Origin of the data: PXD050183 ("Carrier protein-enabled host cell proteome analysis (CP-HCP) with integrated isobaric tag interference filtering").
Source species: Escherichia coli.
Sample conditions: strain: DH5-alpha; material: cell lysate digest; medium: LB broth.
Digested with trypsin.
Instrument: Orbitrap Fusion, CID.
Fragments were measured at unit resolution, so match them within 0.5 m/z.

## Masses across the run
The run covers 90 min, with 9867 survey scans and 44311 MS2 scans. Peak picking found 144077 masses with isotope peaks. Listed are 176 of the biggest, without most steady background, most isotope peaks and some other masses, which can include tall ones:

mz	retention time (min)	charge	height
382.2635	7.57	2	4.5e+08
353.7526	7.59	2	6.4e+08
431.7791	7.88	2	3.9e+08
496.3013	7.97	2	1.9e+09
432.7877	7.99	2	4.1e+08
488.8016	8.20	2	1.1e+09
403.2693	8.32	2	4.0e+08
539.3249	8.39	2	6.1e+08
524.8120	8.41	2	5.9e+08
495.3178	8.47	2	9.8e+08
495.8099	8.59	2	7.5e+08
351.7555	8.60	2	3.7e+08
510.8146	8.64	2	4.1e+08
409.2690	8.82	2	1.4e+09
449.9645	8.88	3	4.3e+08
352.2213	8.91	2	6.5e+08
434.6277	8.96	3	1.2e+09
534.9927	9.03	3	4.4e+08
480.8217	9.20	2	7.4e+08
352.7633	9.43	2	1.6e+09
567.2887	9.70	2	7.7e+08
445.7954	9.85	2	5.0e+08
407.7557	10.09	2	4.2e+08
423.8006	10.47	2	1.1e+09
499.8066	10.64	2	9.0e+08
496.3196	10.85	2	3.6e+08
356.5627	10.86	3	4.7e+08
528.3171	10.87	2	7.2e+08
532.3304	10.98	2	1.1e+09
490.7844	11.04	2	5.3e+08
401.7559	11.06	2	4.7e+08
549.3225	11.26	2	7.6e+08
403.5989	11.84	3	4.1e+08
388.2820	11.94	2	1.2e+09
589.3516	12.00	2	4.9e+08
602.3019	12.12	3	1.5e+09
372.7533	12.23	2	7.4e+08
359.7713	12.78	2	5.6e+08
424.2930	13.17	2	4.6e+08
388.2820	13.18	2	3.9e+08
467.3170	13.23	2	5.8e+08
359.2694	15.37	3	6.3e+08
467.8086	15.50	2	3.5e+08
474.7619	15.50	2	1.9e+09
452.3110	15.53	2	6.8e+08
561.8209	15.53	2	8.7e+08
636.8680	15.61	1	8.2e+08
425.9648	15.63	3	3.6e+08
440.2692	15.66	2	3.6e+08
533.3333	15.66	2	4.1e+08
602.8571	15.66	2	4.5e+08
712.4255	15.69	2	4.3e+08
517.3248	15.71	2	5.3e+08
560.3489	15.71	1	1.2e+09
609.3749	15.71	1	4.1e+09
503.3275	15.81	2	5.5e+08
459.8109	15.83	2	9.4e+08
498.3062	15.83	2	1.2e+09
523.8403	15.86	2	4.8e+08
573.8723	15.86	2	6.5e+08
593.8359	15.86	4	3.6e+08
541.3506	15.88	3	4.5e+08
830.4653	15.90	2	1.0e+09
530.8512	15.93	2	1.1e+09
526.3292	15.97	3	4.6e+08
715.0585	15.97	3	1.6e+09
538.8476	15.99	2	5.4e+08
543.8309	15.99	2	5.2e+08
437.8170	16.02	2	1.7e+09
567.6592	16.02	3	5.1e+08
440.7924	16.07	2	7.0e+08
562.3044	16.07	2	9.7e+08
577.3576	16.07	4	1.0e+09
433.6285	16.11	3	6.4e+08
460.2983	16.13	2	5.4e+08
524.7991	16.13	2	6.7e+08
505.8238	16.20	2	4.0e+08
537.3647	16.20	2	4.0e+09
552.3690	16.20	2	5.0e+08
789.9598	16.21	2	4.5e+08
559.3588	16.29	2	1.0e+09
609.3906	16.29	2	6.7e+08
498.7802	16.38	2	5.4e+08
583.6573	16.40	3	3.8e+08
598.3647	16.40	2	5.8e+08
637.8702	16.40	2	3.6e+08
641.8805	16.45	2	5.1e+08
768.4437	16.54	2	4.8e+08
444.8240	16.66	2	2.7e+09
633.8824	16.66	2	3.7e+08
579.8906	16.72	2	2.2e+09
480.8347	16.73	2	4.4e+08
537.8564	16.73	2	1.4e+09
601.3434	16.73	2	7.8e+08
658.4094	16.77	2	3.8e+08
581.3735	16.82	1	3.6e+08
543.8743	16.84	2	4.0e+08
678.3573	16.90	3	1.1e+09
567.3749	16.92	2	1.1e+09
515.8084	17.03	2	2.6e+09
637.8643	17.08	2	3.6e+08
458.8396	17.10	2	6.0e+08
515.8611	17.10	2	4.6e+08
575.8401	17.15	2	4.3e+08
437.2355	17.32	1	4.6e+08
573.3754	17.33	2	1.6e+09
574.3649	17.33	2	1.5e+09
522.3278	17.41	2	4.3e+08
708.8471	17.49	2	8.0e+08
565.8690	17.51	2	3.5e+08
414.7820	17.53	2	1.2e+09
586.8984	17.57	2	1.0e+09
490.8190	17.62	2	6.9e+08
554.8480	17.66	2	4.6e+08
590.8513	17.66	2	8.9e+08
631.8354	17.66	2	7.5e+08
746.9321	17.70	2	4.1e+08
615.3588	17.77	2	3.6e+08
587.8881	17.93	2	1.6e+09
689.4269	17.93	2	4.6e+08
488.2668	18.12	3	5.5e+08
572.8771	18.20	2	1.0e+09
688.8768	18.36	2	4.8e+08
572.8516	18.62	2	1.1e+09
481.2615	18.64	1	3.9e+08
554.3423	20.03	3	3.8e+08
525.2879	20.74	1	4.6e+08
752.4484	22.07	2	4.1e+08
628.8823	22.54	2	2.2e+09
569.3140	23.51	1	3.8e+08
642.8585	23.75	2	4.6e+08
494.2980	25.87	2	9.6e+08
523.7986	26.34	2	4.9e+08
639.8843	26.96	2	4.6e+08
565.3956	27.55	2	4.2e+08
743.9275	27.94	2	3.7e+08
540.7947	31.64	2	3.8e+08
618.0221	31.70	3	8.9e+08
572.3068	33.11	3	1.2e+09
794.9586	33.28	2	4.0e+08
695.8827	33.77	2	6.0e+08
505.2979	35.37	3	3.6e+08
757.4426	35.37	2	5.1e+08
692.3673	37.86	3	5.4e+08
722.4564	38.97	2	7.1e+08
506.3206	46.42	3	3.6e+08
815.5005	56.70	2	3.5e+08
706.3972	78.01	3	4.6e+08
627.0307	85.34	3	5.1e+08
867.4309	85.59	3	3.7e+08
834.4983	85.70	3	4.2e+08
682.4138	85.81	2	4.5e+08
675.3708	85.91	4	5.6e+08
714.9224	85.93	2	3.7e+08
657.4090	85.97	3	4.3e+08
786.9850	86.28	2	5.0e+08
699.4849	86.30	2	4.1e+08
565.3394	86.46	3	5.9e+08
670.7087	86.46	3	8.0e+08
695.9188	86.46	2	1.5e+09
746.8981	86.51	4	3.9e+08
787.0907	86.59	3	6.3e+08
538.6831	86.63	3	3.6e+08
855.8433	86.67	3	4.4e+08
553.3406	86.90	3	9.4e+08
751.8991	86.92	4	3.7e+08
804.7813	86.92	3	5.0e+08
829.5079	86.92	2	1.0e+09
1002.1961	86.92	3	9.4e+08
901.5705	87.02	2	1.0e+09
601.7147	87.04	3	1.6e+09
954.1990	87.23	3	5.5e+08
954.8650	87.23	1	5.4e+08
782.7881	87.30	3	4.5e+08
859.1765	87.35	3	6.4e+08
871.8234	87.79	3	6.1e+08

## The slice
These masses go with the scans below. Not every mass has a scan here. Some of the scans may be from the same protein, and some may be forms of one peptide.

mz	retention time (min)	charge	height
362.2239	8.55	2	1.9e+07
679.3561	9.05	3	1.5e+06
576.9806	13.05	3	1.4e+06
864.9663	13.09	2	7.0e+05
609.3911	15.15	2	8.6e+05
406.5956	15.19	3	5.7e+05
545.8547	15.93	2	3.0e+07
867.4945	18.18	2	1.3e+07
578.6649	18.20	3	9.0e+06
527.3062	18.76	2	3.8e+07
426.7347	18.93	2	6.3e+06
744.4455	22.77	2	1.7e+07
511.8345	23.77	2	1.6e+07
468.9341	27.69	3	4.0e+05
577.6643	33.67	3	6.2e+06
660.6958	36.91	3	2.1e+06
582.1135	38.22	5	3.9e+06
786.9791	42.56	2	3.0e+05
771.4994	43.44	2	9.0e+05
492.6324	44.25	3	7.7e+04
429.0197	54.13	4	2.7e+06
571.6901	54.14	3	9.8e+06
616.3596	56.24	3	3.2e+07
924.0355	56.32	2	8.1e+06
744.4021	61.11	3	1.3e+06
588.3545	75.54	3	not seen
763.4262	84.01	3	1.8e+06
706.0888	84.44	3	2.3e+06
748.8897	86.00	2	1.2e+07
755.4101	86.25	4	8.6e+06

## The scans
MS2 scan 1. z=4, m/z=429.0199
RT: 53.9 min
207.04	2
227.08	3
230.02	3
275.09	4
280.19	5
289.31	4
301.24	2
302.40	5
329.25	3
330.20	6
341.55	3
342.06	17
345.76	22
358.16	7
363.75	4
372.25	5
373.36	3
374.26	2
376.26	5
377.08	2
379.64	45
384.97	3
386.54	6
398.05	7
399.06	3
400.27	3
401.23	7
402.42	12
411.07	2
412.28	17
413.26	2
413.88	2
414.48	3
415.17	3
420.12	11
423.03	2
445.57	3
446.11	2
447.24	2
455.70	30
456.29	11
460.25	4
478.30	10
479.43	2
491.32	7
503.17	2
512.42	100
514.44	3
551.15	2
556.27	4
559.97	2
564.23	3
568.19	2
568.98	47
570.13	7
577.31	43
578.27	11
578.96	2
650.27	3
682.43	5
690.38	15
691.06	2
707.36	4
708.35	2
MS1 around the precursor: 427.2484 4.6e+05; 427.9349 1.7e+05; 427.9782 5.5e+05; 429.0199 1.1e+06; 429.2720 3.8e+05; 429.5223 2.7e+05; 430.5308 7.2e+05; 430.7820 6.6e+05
Likeliest peptide: [TMT6plex]-FTVLISPHVNK[TMT6plex]
Chance of being right: 99%
Fragment assignments: {"342.06": "y7(3+)", "345.76": "b4(2+)", "376.26": "y1", "379.64": "y8(3+)", "402.42": "b5(2+)", "412.28": "y5(2+)", "455.70": "y6(2+)", "478.30": "b2", "479.43": "b2 iso1", "512.42": "y7(2+)", "568.98": "y8(2+)", "577.31": "b3", "578.27": "b3 iso1", "690.38": "b4"}

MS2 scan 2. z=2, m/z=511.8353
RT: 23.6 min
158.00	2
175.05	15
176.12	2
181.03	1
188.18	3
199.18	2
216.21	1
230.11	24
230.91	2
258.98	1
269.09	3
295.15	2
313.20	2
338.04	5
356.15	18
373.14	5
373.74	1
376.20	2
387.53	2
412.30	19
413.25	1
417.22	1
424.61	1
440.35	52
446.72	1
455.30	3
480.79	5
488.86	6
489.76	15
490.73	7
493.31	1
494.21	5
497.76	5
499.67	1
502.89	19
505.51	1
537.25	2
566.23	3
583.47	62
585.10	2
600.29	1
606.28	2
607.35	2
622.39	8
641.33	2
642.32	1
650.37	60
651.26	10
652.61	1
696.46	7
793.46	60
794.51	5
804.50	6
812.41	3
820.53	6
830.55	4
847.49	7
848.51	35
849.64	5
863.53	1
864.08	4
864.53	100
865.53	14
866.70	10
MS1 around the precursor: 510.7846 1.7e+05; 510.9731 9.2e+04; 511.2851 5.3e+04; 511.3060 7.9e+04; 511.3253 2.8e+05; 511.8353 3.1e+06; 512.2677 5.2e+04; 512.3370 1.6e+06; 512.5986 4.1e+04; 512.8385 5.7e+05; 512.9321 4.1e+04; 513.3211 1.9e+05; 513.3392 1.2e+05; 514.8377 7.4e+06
Likeliest peptide: [TMT6plex]-PIPLPTR
Chance of being right: 98%
Fragment assignments: {"175.05": "y1", "356.15": "y3-17", "373.14": "y3", "412.30": "a2", "440.35": "b2", "502.89": "precursor-18(2+)", "537.25": "b3", "566.23": "y5-17", "583.47": "y5", "622.39": "a4", "650.37": "b4", "651.26": "b4 iso1", "696.46": "y6", "820.53": "a6", "830.55": "b6-18", "848.51": "b6", "849.64": "b6 iso1"}

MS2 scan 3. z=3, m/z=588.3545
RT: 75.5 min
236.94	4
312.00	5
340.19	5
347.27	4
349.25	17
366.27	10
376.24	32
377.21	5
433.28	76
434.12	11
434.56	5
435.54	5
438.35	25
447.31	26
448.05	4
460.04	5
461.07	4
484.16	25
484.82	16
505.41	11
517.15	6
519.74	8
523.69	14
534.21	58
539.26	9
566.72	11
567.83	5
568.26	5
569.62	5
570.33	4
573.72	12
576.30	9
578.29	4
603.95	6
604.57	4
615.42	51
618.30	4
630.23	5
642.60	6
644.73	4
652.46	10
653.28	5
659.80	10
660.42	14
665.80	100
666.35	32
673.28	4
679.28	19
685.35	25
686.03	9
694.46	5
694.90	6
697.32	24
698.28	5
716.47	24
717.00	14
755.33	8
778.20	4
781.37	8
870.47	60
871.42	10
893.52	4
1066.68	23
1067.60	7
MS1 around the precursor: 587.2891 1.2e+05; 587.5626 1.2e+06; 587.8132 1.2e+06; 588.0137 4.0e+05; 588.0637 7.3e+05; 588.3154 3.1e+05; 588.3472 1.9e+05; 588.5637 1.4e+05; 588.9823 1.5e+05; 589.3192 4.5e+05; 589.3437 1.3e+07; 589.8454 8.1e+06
Likeliest peptide: [TMT6plex]-EGILLDPVYTGK[TMT6plex]
Chance of being right: 99%
Fragment assignments: {"349.25": "y4(2+)", "376.24": "y1", "377.21": "y1 iso1", "433.28": "y2", "434.12": "y2 iso1", "438.35": "y6-18(2+)", "447.31": "y6(2+)", "484.16": "b7(2+)", "534.21": "y3 or b8(2+)", "615.42": "b9(2+)", "665.80": "b10(2+)", "679.28": "y4-18", "685.35": "b11-18(2+)", "697.32": "y4", "698.28": "y4 iso1", "755.33": "b5", "870.47": "b6", "871.42": "b6 iso1", "893.52": "y6", "1066.68": "b8", "1067.60": "b8 iso1"}

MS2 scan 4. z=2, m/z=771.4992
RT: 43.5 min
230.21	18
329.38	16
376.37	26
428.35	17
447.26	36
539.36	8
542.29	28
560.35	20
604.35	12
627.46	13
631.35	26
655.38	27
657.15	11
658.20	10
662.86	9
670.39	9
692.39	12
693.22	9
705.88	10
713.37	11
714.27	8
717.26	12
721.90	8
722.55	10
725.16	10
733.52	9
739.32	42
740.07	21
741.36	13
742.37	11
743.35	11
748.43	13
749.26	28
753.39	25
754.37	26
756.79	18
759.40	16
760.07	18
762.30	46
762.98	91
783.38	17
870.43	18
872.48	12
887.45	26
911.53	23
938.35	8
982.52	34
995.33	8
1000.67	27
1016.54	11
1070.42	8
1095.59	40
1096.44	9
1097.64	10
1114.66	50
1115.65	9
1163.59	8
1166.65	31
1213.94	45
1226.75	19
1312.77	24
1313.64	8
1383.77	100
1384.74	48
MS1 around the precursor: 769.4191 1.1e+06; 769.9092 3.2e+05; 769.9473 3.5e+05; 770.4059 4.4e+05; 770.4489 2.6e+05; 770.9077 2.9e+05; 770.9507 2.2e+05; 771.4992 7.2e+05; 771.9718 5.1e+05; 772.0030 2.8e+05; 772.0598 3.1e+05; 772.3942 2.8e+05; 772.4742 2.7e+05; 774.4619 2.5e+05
Likeliest peptide: [TMT6plex]-VVNLQQAIAK[TMT6plex]
Chance of being right: 99%
Fragment assignments: {"376.37": "y1", "428.35": "b2", "447.26": "y2", "542.29": "b3", "560.35": "y3", "627.46": "a4", "631.35": "y4", "655.38": "b4", "759.40": "y5", "762.30": "precursor-18(2+)", "783.38": "b5", "870.43": "y6-17", "887.45": "y6", "911.53": "b6", "982.52": "b7", "1000.67": "y7", "1095.59": "b8", "1096.44": "b8 iso1", "1097.64": "y8-17", "1114.66": "y8", "1115.65": "y8 iso1", "1166.65": "b9", "1213.94": "y9"}

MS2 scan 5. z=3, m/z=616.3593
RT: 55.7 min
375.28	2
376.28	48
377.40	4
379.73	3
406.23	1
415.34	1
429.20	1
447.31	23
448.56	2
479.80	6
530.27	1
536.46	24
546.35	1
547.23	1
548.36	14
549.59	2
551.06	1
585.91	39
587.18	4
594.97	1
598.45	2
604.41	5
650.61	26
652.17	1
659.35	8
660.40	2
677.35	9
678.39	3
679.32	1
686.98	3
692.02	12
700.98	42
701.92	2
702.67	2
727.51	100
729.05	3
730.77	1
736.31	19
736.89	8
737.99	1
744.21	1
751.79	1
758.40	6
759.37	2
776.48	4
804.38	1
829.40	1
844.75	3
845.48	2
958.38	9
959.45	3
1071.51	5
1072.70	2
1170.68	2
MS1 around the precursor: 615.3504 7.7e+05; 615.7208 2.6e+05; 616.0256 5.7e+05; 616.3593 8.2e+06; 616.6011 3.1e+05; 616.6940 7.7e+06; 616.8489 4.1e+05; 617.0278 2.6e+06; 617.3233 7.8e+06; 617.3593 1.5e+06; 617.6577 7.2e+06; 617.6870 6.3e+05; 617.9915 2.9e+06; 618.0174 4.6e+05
Likeliest peptide: [TMT6plex]-IDQATAEIVETAK[TMT6plex]
Chance of being right: 99%
Fragment assignments: {"376.28": "y1", "377.40": "y1 iso1", "447.31": "y2", "479.80": "b7(2+)", "536.46": "b8(2+) or y8-18(2+)", "548.36": "y3", "585.91": "b9(2+)", "650.61": "b10(2+)", "659.35": "y4-18", "677.35": "y4", "678.39": "y4 iso1", "692.02": "b11-18(2+)", "700.98": "b11(2+)", "727.51": "b12-18(2+)", "736.31": "b12(2+)", "776.48": "y5", "829.40": "b6", "958.38": "b7", "959.45": "b7 iso1", "1071.51": "b8", "1072.70": "b8 iso1", "1170.68": "b9"}

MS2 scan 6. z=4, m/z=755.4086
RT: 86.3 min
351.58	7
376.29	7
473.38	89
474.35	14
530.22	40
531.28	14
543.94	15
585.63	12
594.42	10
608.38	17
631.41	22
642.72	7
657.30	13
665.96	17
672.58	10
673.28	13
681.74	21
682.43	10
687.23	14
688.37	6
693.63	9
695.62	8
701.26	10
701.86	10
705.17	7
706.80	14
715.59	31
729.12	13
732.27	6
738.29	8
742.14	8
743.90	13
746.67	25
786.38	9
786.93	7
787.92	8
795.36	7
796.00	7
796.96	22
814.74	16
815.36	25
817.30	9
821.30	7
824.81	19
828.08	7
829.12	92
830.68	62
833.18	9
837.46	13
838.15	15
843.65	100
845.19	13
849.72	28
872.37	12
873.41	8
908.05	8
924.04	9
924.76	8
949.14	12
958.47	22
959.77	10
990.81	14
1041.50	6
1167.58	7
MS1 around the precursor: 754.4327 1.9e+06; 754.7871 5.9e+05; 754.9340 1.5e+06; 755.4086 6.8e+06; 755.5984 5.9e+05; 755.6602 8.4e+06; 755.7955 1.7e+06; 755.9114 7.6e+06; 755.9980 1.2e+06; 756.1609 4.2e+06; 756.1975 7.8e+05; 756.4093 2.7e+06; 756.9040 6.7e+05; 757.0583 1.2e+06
Likeliest peptide: unassigned

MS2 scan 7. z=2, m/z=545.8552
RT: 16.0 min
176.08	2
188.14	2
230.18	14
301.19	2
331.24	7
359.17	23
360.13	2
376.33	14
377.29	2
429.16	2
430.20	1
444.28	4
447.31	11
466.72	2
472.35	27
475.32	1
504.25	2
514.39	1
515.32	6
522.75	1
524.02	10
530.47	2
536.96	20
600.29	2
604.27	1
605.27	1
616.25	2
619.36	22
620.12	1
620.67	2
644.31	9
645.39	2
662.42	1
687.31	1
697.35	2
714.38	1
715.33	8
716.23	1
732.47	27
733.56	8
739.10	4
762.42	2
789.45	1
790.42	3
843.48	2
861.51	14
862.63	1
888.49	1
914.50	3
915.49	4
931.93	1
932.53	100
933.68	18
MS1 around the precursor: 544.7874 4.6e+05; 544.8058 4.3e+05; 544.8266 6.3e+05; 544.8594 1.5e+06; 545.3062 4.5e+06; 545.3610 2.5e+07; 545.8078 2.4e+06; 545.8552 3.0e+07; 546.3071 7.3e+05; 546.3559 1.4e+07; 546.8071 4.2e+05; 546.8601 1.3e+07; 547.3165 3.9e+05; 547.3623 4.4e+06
Likeliest peptide: no reliable match

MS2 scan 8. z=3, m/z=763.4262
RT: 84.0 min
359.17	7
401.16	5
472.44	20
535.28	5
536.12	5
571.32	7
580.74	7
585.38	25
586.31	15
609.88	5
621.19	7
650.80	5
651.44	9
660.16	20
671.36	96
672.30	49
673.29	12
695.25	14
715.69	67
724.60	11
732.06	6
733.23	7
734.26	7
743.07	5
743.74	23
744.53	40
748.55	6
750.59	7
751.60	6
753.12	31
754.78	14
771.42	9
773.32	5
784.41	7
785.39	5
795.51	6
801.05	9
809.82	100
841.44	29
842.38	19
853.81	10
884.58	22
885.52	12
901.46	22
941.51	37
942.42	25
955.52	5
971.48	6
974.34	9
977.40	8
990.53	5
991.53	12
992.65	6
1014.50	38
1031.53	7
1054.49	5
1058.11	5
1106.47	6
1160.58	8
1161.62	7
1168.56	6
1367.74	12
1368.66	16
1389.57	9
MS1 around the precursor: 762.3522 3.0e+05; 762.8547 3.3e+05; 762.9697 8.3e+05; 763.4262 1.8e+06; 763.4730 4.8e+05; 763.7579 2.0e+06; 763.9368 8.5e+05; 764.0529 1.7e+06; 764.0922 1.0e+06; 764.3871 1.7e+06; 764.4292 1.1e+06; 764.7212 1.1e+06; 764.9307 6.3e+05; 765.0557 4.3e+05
Likeliest peptide: [TMT6plex]-VAGQSVIFEGTEGLPAQISR
Chance of being right: 99%
Fragment assignments: {"585.38": "b4", "650.80": "b11-18(2+)", "660.16": "b11(2+)", "671.36": "y6", "715.69": "b12-18(2+)", "724.60": "b12(2+)", "753.12": "b13(2+)", "771.42": "b6", "784.41": "y7", "809.82": "b14(2+)", "841.44": "y8", "842.38": "y8 iso1", "884.58": "b7 or b16-18(2+)", "971.48": "y19-18(2+)", "1014.50": "b18(2+)", "1031.53": "b8", "1054.49": "y10-17", "1160.58": "b9", "1161.62": "b9 iso1"}

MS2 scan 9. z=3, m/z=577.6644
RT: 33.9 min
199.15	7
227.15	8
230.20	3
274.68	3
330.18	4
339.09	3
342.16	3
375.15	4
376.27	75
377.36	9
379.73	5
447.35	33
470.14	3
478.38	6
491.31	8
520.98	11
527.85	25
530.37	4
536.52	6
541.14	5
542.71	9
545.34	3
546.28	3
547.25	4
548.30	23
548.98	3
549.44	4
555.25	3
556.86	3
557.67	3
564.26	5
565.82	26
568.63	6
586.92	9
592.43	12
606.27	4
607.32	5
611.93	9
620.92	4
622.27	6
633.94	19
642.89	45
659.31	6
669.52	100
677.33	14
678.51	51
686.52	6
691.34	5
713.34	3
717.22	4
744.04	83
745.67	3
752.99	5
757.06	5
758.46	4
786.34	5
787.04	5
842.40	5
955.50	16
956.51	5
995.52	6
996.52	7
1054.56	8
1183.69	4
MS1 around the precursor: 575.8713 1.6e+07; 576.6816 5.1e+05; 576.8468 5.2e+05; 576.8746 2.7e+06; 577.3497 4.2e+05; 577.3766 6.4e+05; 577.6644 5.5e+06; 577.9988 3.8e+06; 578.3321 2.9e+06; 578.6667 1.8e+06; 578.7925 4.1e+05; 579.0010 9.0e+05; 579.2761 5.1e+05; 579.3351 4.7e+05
Against scan 5, this peptide measures about 116.08 Da lighter. Shared peaks include scan 5's y1, y2, y3 and y4. Shifted by that mass, divided by the ion's charge: scan 5's b6 to 713.34 (b7 here), b7 to 842.40 (b8 here), b8 to 955.50 (b9 here), b9 to 1054.56 (b10 here), b9(2+) to 527.85 (b10(2+) here).
Likeliest peptide: LIDQATAEIVETAK[TMT6plex]
Chance of being right: 99%
Fragment assignments: {"199.15": "a2", "227.15": "b2", "274.68": "y3(2+)", "342.16": "b3", "376.27": "y1", "377.36": "y1 iso1", "447.35": "y2", "478.38": "b9(2+)", "527.85": "b10(2+)", "530.37": "y3-18", "545.34": "y8(2+)", "548.30": "y3", "586.92": "y9-18(2+)", "592.43": "b11(2+)", "633.94": "b12-18(2+)", "642.89": "b12(2+)", "669.52": "b13-18(2+)", "677.33": "y4", "678.51": "b13(2+)", "713.34": "b7", "744.04": "y12-18(2+)", "752.99": "y12(2+)", "758.46": "y5-18", "842.40": "b8", "955.50": "b9", "956.51": "b9 iso1", "1054.56": "b10", "1183.69": "b11"}

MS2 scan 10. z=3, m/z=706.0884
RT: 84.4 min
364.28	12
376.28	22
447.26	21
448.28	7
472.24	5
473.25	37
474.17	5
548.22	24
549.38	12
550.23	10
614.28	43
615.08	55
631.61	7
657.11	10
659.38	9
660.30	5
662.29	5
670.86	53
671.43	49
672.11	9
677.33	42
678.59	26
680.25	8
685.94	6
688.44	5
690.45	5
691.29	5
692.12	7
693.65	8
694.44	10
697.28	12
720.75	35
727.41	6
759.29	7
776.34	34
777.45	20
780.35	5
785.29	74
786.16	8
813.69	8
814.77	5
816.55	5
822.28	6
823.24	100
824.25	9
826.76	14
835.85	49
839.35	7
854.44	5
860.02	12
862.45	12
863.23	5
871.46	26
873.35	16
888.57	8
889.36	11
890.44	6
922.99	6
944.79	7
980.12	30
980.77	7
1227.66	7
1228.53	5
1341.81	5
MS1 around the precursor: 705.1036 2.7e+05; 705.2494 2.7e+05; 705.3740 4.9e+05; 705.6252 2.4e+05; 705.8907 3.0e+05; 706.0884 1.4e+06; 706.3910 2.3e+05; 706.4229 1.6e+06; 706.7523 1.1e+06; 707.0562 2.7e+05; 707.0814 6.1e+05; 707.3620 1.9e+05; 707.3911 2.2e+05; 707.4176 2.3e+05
Relative to scan 5, this peptide measures about 269.19 Da heavier. Shared peaks include that scan's y1, y2, y3, y4 and y5. Moved by the same mass, divided by the ion's charge: that scan's b7 to 1227.66 (b9 here), b7(2+) to 614.28 (b9(2+) here), b9(2+) to 720.75 (b11(2+) here), b10(2+) to 785.29 (b12(2+) here), b11(2+) to 835.85 (b13(2+) here).
Likeliest peptide: [TMT6plex]-RLIDQATAEIVETAK[TMT6plex]
Chance of being right: 99%
Fragment assignments: {"364.28": "b4(2+)", "376.28": "y1", "447.26": "y2", "448.28": "y2 iso1", "548.22": "y3", "614.28": "b9(2+)", "631.61": "y10(2+)", "659.38": "y4-18", "670.86": "b10(2+)", "677.33": "y4", "720.75": "b11(2+)", "727.41": "b4", "759.29": "y5-17", "776.34": "y5", "777.45": "y5 iso1", "785.29": "b12(2+)", "826.76": "b13-18(2+) or b13-17(2+)", "835.85": "b13(2+)", "862.45": "b14-17(2+) or b14-18(2+)", "871.46": "y6-18 or b14(2+)", "889.36": "y6", "890.44": "y6 iso1", "1227.66": "b9", "1228.53": "b9 iso1"}

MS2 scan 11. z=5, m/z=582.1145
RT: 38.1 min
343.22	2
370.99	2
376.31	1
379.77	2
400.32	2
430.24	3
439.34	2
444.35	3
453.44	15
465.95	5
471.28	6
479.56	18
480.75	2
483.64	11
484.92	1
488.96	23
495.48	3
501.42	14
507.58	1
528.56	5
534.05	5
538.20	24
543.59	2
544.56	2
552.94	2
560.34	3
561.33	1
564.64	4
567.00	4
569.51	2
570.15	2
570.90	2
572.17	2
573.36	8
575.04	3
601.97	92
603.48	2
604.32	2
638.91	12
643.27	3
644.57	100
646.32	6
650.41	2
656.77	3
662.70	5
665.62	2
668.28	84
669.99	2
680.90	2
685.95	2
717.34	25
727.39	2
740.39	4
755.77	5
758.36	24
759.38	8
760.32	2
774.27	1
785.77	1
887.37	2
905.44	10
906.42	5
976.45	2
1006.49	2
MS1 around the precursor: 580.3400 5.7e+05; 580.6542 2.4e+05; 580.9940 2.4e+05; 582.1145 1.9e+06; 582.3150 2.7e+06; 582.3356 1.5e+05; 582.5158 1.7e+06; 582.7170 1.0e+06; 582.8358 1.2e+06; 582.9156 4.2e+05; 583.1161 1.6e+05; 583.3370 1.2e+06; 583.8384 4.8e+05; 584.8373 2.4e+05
Likeliest peptide: [TMT6plex]-LGADGDFAQGYVIAHEVGHHVQK[TMT6plex]
Chance of being right: 99%
Fragment assignments: {"453.44": "b7(2+) or b3-18", "471.28": "b3", "488.96": "b8(2+)", "601.97": "y14(3+)", "603.48": "y3", "643.27": "b5", "644.57": "y15(3+)", "668.28": "y16(3+)", "717.34": "y17(3+) or b19-18(3+)", "758.36": "b6", "759.38": "b6 iso1", "905.44": "b7", "906.42": "b7 iso1", "976.45": "b8"}

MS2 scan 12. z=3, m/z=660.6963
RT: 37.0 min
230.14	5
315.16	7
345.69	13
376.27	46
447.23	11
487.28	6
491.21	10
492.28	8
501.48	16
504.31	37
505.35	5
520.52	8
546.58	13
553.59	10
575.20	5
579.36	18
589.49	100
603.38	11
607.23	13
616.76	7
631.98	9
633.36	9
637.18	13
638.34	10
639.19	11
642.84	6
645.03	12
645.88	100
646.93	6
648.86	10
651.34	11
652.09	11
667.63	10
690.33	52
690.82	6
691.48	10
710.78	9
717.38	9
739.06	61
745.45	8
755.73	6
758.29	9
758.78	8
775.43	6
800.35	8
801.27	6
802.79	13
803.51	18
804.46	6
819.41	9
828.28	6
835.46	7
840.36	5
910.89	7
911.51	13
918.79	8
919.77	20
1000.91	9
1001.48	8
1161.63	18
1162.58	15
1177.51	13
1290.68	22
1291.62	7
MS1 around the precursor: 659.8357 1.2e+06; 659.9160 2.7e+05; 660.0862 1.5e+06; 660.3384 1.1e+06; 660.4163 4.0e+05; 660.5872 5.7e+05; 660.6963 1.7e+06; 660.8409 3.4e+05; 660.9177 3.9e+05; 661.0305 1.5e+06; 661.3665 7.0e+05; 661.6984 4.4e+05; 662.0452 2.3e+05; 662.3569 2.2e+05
Likeliest peptide: [TMT6plex]-AGFSEEQQAIWQK[TMT6plex]
Chance of being right: 99%
Fragment assignments: {"345.69": "y3(2+)", "376.27": "y1", "504.31": "y2", "589.49": "b9(2+)", "645.88": "b10(2+)", "690.33": "y3", "739.06": "b11(2+)", "803.51": "y4", "804.46": "y4 iso1", "840.36": "y12(2+)", "1177.51": "b9", "1290.68": "b10", "1291.62": "b10 iso1"}

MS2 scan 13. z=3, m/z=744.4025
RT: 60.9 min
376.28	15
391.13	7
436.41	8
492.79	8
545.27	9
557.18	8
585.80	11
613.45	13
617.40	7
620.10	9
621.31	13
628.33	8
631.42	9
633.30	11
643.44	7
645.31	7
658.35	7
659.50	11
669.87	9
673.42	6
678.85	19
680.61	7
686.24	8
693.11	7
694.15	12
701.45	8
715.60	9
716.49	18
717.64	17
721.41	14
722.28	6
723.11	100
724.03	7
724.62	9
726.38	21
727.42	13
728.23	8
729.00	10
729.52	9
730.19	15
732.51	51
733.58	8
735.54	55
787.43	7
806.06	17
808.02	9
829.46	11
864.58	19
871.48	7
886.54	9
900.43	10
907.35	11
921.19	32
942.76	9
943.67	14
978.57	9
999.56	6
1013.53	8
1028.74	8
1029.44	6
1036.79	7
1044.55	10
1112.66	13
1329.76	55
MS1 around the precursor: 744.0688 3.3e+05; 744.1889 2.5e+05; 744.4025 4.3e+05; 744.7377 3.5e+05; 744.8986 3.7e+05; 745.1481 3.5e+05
Likeliest peptide: [TMT6plex]-HYVELLEGTNTQLLDTR
Chance of being right: 80%
Fragment assignments: {"391.13": "y3", "436.41": "b5(2+)", "492.79": "b6(2+)", "585.80": "b8(2+)", "617.40": "y5", "808.02": "b12(2+)", "829.46": "y7-17", "864.58": "b13(2+)", "871.48": "b5", "921.19": "b14(2+)", "978.57": "b15(2+)"}

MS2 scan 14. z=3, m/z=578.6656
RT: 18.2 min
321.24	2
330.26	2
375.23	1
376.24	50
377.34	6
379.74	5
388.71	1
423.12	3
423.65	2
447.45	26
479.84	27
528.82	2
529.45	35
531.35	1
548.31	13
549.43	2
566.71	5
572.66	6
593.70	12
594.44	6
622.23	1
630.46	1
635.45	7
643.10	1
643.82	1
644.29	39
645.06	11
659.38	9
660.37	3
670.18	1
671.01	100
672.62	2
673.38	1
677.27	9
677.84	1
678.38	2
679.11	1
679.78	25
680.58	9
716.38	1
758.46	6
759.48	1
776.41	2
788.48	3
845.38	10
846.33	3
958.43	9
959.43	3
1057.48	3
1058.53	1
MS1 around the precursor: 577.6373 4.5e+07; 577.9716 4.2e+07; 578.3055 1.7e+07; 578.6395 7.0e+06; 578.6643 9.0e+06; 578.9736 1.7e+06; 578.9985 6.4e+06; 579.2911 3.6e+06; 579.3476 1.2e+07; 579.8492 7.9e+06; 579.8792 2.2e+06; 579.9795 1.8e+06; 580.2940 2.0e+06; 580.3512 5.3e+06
Relative to scan 9, the neutral mass is about 3.00 Da heavier. The peaks in common include that scan's y1, y2, y3 and y4. Moved by the same mass, divided by the ion's charge: scan 9's b7 to 716.38 (b5 here), b8 to 845.38 (b6 here), b9 to 958.43 (b7 here), b9(2+) to 479.84 (b7(2+) here), b10 to 1057.48 (b8 here).
Likeliest peptide: [TMT6plex]-DQATAEIVETAK[TMT6plex]
Chance of being right: 99%
Fragment assignments: {"376.24": "y1", "377.34": "y1 iso1", "423.12": "b6(2+)", "447.45": "y2", "479.84": "b7(2+)", "529.45": "b8(2+)", "548.31": "y3", "549.43": "y3 iso1", "572.66": "precursor-18(3+)", "593.70": "b9(2+)", "635.45": "b10-18(2+)", "644.29": "b10(2+)", "659.38": "y4-18", "671.01": "b11-18(2+)", "677.27": "y4", "679.78": "b11(2+)", "716.38": "b5", "758.46": "y5-18", "759.48": "y5-18 iso1", "776.41": "y5", "845.38": "b6", "846.33": "b6 iso1", "958.43": "b7", "959.43": "b7 iso1", "1057.48": "b8", "1058.53": "b8 iso1"}

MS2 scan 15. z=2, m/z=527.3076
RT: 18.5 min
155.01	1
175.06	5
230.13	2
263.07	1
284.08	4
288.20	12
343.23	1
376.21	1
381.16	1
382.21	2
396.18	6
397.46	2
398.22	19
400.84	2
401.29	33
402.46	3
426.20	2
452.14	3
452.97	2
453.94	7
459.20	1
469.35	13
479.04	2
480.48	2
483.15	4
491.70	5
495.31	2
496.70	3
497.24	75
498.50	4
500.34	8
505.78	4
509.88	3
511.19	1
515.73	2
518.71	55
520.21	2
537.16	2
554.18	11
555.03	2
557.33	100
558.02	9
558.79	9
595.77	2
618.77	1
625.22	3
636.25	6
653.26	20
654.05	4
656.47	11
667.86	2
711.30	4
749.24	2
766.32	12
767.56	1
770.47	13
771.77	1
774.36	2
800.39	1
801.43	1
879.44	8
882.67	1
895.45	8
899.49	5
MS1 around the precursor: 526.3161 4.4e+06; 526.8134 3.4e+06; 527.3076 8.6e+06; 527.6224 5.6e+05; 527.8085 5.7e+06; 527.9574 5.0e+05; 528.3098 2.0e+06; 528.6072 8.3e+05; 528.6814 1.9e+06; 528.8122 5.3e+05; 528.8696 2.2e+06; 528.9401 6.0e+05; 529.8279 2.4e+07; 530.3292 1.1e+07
Likeliest peptide: [TMT6plex]-GNDHLLR
Chance of being right: 60%
Fragment assignments: {"175.06": "y1", "288.20": "y2", "401.29": "y3", "402.46": "y3 iso1", "518.71": "precursor-18(2+)", "653.26": "b4 or y5", "766.32": "b5", "879.44": "b6"}

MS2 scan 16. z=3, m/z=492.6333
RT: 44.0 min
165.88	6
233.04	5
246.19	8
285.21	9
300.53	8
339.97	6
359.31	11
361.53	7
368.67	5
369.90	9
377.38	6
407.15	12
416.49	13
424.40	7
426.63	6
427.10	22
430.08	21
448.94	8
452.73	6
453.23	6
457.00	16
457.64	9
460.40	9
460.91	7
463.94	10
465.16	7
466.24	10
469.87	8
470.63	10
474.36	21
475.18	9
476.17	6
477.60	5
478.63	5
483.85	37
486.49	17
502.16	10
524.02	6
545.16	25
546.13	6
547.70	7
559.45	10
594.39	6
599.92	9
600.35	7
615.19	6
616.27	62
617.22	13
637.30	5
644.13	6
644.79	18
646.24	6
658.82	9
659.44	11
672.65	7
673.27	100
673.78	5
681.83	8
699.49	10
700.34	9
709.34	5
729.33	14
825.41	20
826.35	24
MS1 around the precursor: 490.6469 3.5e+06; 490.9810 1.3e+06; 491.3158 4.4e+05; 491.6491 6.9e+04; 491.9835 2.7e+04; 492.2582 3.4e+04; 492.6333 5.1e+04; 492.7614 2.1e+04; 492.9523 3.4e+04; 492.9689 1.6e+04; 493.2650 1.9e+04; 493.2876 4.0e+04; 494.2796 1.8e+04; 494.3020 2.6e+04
Likeliest peptide: K[TMT6plex]LEFLAADALR
Chance of being right: 80%
Fragment assignments: {"359.31": "y3", "453.23": "b2-18", "466.24": "b6(2+)", "474.36": "y4", "475.18": "y4 iso1", "502.16": "b7(2+)", "545.16": "y5", "546.13": "y5 iso1", "559.45": "b8(2+)", "600.35": "b3", "616.27": "y6", "617.22": "y6 iso1", "729.33": "y7"}

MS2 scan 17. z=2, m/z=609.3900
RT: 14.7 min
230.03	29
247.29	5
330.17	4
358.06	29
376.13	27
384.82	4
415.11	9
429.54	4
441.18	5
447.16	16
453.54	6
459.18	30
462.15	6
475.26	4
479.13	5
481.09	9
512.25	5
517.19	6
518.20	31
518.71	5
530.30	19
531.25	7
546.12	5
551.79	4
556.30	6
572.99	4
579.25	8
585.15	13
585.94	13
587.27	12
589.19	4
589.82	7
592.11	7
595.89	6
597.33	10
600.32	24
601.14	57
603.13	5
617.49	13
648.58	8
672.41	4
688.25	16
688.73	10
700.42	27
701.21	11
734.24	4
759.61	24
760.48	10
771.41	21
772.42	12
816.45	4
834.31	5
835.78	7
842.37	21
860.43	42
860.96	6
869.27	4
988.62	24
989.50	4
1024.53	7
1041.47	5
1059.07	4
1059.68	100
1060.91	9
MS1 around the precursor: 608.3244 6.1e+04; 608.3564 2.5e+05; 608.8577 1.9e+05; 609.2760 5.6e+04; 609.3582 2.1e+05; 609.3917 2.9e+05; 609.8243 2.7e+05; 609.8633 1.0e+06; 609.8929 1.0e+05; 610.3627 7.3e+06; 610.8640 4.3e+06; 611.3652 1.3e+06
Likeliest peptide: [TMT6plex]-QTAAVAAK[TMT6plex]
Chance of being right: 99%
Fragment assignments: {"330.17": "a1", "358.06": "b1", "376.13": "y1", "441.18": "b2-18", "447.16": "y2", "459.18": "b2", "512.25": "b3-18", "518.20": "y3", "530.30": "b3", "531.25": "b3 iso1", "601.14": "b4", "617.49": "y4", "672.41": "a5", "688.25": "y5", "700.42": "b5", "759.61": "y6", "760.48": "y6 iso1", "771.41": "b6", "772.42": "b6 iso1", "842.37": "b7", "860.43": "y7"}

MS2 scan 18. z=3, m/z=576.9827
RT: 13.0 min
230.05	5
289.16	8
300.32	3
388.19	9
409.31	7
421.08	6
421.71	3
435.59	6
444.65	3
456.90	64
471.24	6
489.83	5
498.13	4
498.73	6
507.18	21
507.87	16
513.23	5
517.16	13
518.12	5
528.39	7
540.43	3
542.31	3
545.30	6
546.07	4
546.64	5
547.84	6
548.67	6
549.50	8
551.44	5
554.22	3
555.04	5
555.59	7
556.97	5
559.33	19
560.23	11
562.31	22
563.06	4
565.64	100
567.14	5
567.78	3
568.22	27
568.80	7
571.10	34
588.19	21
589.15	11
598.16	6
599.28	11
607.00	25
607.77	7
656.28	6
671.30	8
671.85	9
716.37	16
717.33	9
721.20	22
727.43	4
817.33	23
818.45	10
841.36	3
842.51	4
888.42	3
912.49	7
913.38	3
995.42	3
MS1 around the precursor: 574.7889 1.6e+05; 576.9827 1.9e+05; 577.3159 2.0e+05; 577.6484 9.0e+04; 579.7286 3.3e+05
Likeliest peptide: [TMT6plex]-QLQQNATQAEVNR
Chance of being right: 99%
Fragment assignments: {"289.16": "y2", "388.19": "y3", "409.31": "y7(2+)", "444.65": "y8(2+)", "456.90": "b6(2+)", "471.24": "b2", "507.18": "b7(2+)", "517.16": "y4", "518.12": "y4 iso1", "562.31": "b8-18(2+)", "565.64": "y10(2+)", "588.19": "y5", "599.28": "b3", "607.00": "b9(2+)", "671.30": "b10(2+)", "716.37": "y6", "717.33": "y6 iso1", "721.20": "b11(2+)", "727.43": "b4", "817.33": "y7", "818.45": "y7 iso1", "841.36": "b5", "888.42": "y8", "912.49": "b6", "913.38": "b6 iso1"}

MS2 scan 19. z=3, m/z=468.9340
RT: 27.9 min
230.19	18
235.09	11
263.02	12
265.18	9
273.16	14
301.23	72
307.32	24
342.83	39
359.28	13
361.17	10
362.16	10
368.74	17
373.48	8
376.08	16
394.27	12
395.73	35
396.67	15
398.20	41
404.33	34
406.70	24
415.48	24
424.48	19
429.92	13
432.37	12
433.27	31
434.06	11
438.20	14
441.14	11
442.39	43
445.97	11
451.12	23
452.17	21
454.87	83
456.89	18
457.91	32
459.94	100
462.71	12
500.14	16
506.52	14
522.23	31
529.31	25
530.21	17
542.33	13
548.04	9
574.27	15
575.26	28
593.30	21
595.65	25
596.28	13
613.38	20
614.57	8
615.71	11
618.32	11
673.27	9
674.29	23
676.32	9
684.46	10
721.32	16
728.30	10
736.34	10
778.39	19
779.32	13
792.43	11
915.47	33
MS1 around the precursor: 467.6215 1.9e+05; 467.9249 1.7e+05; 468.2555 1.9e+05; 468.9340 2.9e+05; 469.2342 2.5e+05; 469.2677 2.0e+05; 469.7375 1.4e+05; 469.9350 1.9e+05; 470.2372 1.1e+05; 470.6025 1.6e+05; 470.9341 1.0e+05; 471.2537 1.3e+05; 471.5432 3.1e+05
Likeliest peptide: [TMT6plex]-GNVLAQAEAFR
Chance of being right: 90%
Fragment assignments: {"342.83": "b5(2+)", "361.17": "y6(2+)", "406.70": "b6(2+)", "433.27": "b7-18(2+)", "442.39": "b7(2+)", "522.23": "y4", "542.33": "b9(2+)", "593.30": "y5", "613.38": "b4", "614.57": "b4 iso1", "684.46": "b5", "721.32": "y6", "792.43": "y7"}

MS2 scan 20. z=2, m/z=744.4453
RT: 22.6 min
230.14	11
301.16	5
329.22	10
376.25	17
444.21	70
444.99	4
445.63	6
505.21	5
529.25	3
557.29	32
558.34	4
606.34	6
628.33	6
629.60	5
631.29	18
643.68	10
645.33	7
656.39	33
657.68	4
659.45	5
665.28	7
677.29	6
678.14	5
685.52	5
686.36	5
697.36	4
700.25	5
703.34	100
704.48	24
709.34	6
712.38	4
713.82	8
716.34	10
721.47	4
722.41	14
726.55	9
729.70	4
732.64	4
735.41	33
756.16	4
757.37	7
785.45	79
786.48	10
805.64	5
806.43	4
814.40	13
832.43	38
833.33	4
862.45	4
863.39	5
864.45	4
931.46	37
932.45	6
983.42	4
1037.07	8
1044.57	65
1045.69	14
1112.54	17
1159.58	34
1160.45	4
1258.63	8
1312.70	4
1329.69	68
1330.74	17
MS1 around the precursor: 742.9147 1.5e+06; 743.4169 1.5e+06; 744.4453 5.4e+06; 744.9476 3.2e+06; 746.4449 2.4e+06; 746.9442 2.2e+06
Likeliest peptide: [TMT6plex]-VDIVEPTEK[TMT6plex]
Chance of being right: 99%
Fragment assignments: {"301.16": "a1", "329.22": "b1", "376.25": "y1", "444.21": "b2", "505.21": "y2", "529.25": "a3", "557.29": "b3", "558.34": "b3 iso1", "606.34": "y3", "628.33": "a4", "656.39": "b4", "686.36": "y4-17", "703.34": "y4", "704.48": "y4 iso1", "735.41": "precursor-18(2+)", "785.45": "b5", "786.48": "b5 iso1", "814.40": "y5-18", "832.43": "y5", "833.33": "y5 iso1", "931.46": "y6", "932.45": "y6 iso1", "983.42": "b7", "1044.57": "y7", "1045.69": "y7 iso1", "1112.54": "b8", "1159.58": "y8", "1160.45": "y8 iso1"}

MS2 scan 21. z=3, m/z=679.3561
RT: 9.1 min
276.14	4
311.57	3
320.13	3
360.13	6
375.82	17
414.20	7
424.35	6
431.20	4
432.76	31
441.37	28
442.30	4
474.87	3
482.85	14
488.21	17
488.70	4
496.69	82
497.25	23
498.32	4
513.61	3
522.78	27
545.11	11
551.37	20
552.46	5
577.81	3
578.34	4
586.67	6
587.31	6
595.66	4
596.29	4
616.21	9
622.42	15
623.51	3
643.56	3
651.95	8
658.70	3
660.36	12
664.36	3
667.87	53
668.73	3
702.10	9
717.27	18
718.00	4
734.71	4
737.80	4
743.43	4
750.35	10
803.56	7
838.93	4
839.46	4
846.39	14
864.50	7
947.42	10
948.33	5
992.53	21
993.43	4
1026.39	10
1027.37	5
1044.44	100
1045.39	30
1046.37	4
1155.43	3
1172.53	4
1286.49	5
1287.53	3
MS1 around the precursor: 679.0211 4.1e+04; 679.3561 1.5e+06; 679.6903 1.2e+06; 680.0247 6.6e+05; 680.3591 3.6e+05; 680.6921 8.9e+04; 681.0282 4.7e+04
Likeliest peptide: [TMT6plex]-ALHAQNQPTETANAGQR
Chance of being right: 99%
Fragment assignments: {"276.14": "b3(2+)", "360.13": "y3", "375.82": "b5(2+)", "431.20": "y4", "432.76": "b6(2+)", "496.69": "b7(2+)", "522.78": "y10(2+)", "545.11": "y5 or b8(2+)", "551.37": "b3", "552.46": "b3 iso1", "616.21": "y6", "622.42": "b4", "623.51": "b4 iso1", "660.36": "b10(2+)", "702.10": "b11-18(2+)", "717.27": "y7", "743.43": "y14(2+)", "750.35": "b5", "838.93": "b14(2+)", "846.39": "y8", "864.50": "b6", "947.42": "y9", "948.33": "y9 iso1", "992.53": "b7", "993.43": "b7 iso1", "1026.39": "y10-18", "1027.37": "y10-18 iso1", "1044.44": "y10", "1045.39": "y10 iso1", "1286.49": "y12", "1287.53": "y12 iso1"}

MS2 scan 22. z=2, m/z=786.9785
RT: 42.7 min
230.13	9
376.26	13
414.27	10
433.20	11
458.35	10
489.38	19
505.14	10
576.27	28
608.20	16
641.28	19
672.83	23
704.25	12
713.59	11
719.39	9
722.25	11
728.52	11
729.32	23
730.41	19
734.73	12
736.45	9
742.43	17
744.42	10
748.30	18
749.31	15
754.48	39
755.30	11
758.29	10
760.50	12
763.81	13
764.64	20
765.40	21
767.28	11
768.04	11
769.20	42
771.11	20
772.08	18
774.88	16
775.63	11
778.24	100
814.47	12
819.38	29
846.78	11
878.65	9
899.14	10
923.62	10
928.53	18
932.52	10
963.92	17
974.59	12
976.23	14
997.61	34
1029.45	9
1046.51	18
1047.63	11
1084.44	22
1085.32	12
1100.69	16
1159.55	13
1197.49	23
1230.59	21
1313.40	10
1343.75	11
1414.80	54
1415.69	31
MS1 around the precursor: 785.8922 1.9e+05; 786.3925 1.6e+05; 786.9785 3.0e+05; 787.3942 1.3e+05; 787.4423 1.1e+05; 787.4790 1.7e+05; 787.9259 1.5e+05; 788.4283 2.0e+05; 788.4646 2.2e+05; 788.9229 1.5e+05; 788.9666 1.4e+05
Likeliest peptide: [TMT6plex]-IALNIAGDAEK[TMT6plex]
Chance of being right: 99%
Fragment assignments: {"376.26": "y1", "414.27": "b2", "505.14": "y2", "576.27": "y3", "641.28": "b4", "736.45": "b5-18", "748.30": "y5", "754.48": "b5", "755.30": "b5 iso1", "778.24": "precursor-18(2+)", "819.38": "y6", "932.52": "y7", "997.61": "b8", "1029.45": "y8-17", "1046.51": "y8", "1047.63": "y8 iso1", "1159.55": "y9", "1197.49": "b10", "1230.59": "y10"}

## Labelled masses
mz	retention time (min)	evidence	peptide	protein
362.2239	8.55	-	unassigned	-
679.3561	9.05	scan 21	[TMT6plex]-ALHAQNQPTETANAGQR	selB
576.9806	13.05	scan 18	[TMT6plex]-QLQQNATQAEVNR	ypfJ
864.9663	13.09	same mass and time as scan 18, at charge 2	[TMT6plex]-QLQQNATQAEVNR	ypfJ
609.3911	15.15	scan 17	[TMT6plex]-QTAAVAAK[TMT6plex]	dcyD
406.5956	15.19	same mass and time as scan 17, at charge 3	[TMT6plex]-QTAAVAAK[TMT6plex]	dcyD
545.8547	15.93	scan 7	unassigned	-
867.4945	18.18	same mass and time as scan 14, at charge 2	[TMT6plex]-DQATAEIVETAK[TMT6plex]	rpsJ
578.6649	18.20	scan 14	[TMT6plex]-DQATAEIVETAK[TMT6plex]	rpsJ
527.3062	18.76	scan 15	[TMT6plex]-GNDHLLR (uncertain)	selB, if the peptide is right
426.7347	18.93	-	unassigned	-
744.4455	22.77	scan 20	[TMT6plex]-VDIVEPTEK[TMT6plex]	rpsJ
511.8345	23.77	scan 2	[TMT6plex]-PIPLPTR	rpsJ (or a close relative)
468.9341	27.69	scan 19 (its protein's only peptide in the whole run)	[TMT6plex]-GNVLAQAEAFR	rmuC (rests on one peptide)
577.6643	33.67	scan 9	LIDQATAEIVETAK[TMT6plex]	rpsJ
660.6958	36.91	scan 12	[TMT6plex]-AGFSEEQQAIWQK[TMT6plex]	selB
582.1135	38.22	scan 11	[TMT6plex]-LGADGDFAQGYVIAHEVGHHVQK[TMT6plex]	ypfJ
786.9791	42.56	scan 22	[TMT6plex]-IALNIAGDAEK[TMT6plex]	selB
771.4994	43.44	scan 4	[TMT6plex]-VVNLQQAIAK[TMT6plex]	dcyD
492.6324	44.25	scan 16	K[TMT6plex]LEFLAADALR (uncertain)	dcyD, if the peptide is right
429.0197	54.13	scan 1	[TMT6plex]-FTVLISPHVNK[TMT6plex]	rpsJ
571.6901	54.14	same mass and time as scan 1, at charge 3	[TMT6plex]-FTVLISPHVNK[TMT6plex]	rpsJ
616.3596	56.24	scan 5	[TMT6plex]-IDQATAEIVETAK[TMT6plex]	rpsJ
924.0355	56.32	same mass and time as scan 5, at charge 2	[TMT6plex]-IDQATAEIVETAK[TMT6plex]	rpsJ
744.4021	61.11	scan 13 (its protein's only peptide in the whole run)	[TMT6plex]-HYVELLEGTNTQLLDTR (uncertain)	nadC, if the peptide is right (rests on one peptide)
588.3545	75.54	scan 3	[TMT6plex]-EGILLDPVYTGK[TMT6plex]	dcyD
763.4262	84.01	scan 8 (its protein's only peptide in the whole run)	[TMT6plex]-VAGQSVIFEGTEGLPAQISR	yfaY (rests on one peptide)
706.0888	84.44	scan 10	[TMT6plex]-RLIDQATAEIVETAK[TMT6plex]	rpsJ
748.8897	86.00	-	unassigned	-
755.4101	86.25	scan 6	unassigned	-

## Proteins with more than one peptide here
- Scans 1, 2, 5, 9, 10, 14 and 20: 7 peptides of Small ribosomal subunit protein uS10 (rpsJ, P0A7R7). These scans cover residues 16-30, 39-45, 49-59 and 74-82 of its 103 residues. 1 of the peptides could also come from a close relative.
- Scans 3, 4 and 17: 3 peptides of D-cysteine desulfhydrase (dcyD, Q8XBC7). These scans cover residues 83-90, 231-240 and 279-290 of its 328 residues. Scan 16 may belong here too.
- Scans 11 and 18: 2 peptides of Uncharacterized protein YpfJ (ypfJ, P64431). These scans cover residues 153-175 and 185-197 of its 287 residues.
- Scans 12, 21 and 22: 3 peptides of Selenocysteine-specific elongation factor (selB, P14081). These scans cover residues 220-247 and 485-497 of its 614 residues. Scan 15 may belong here too.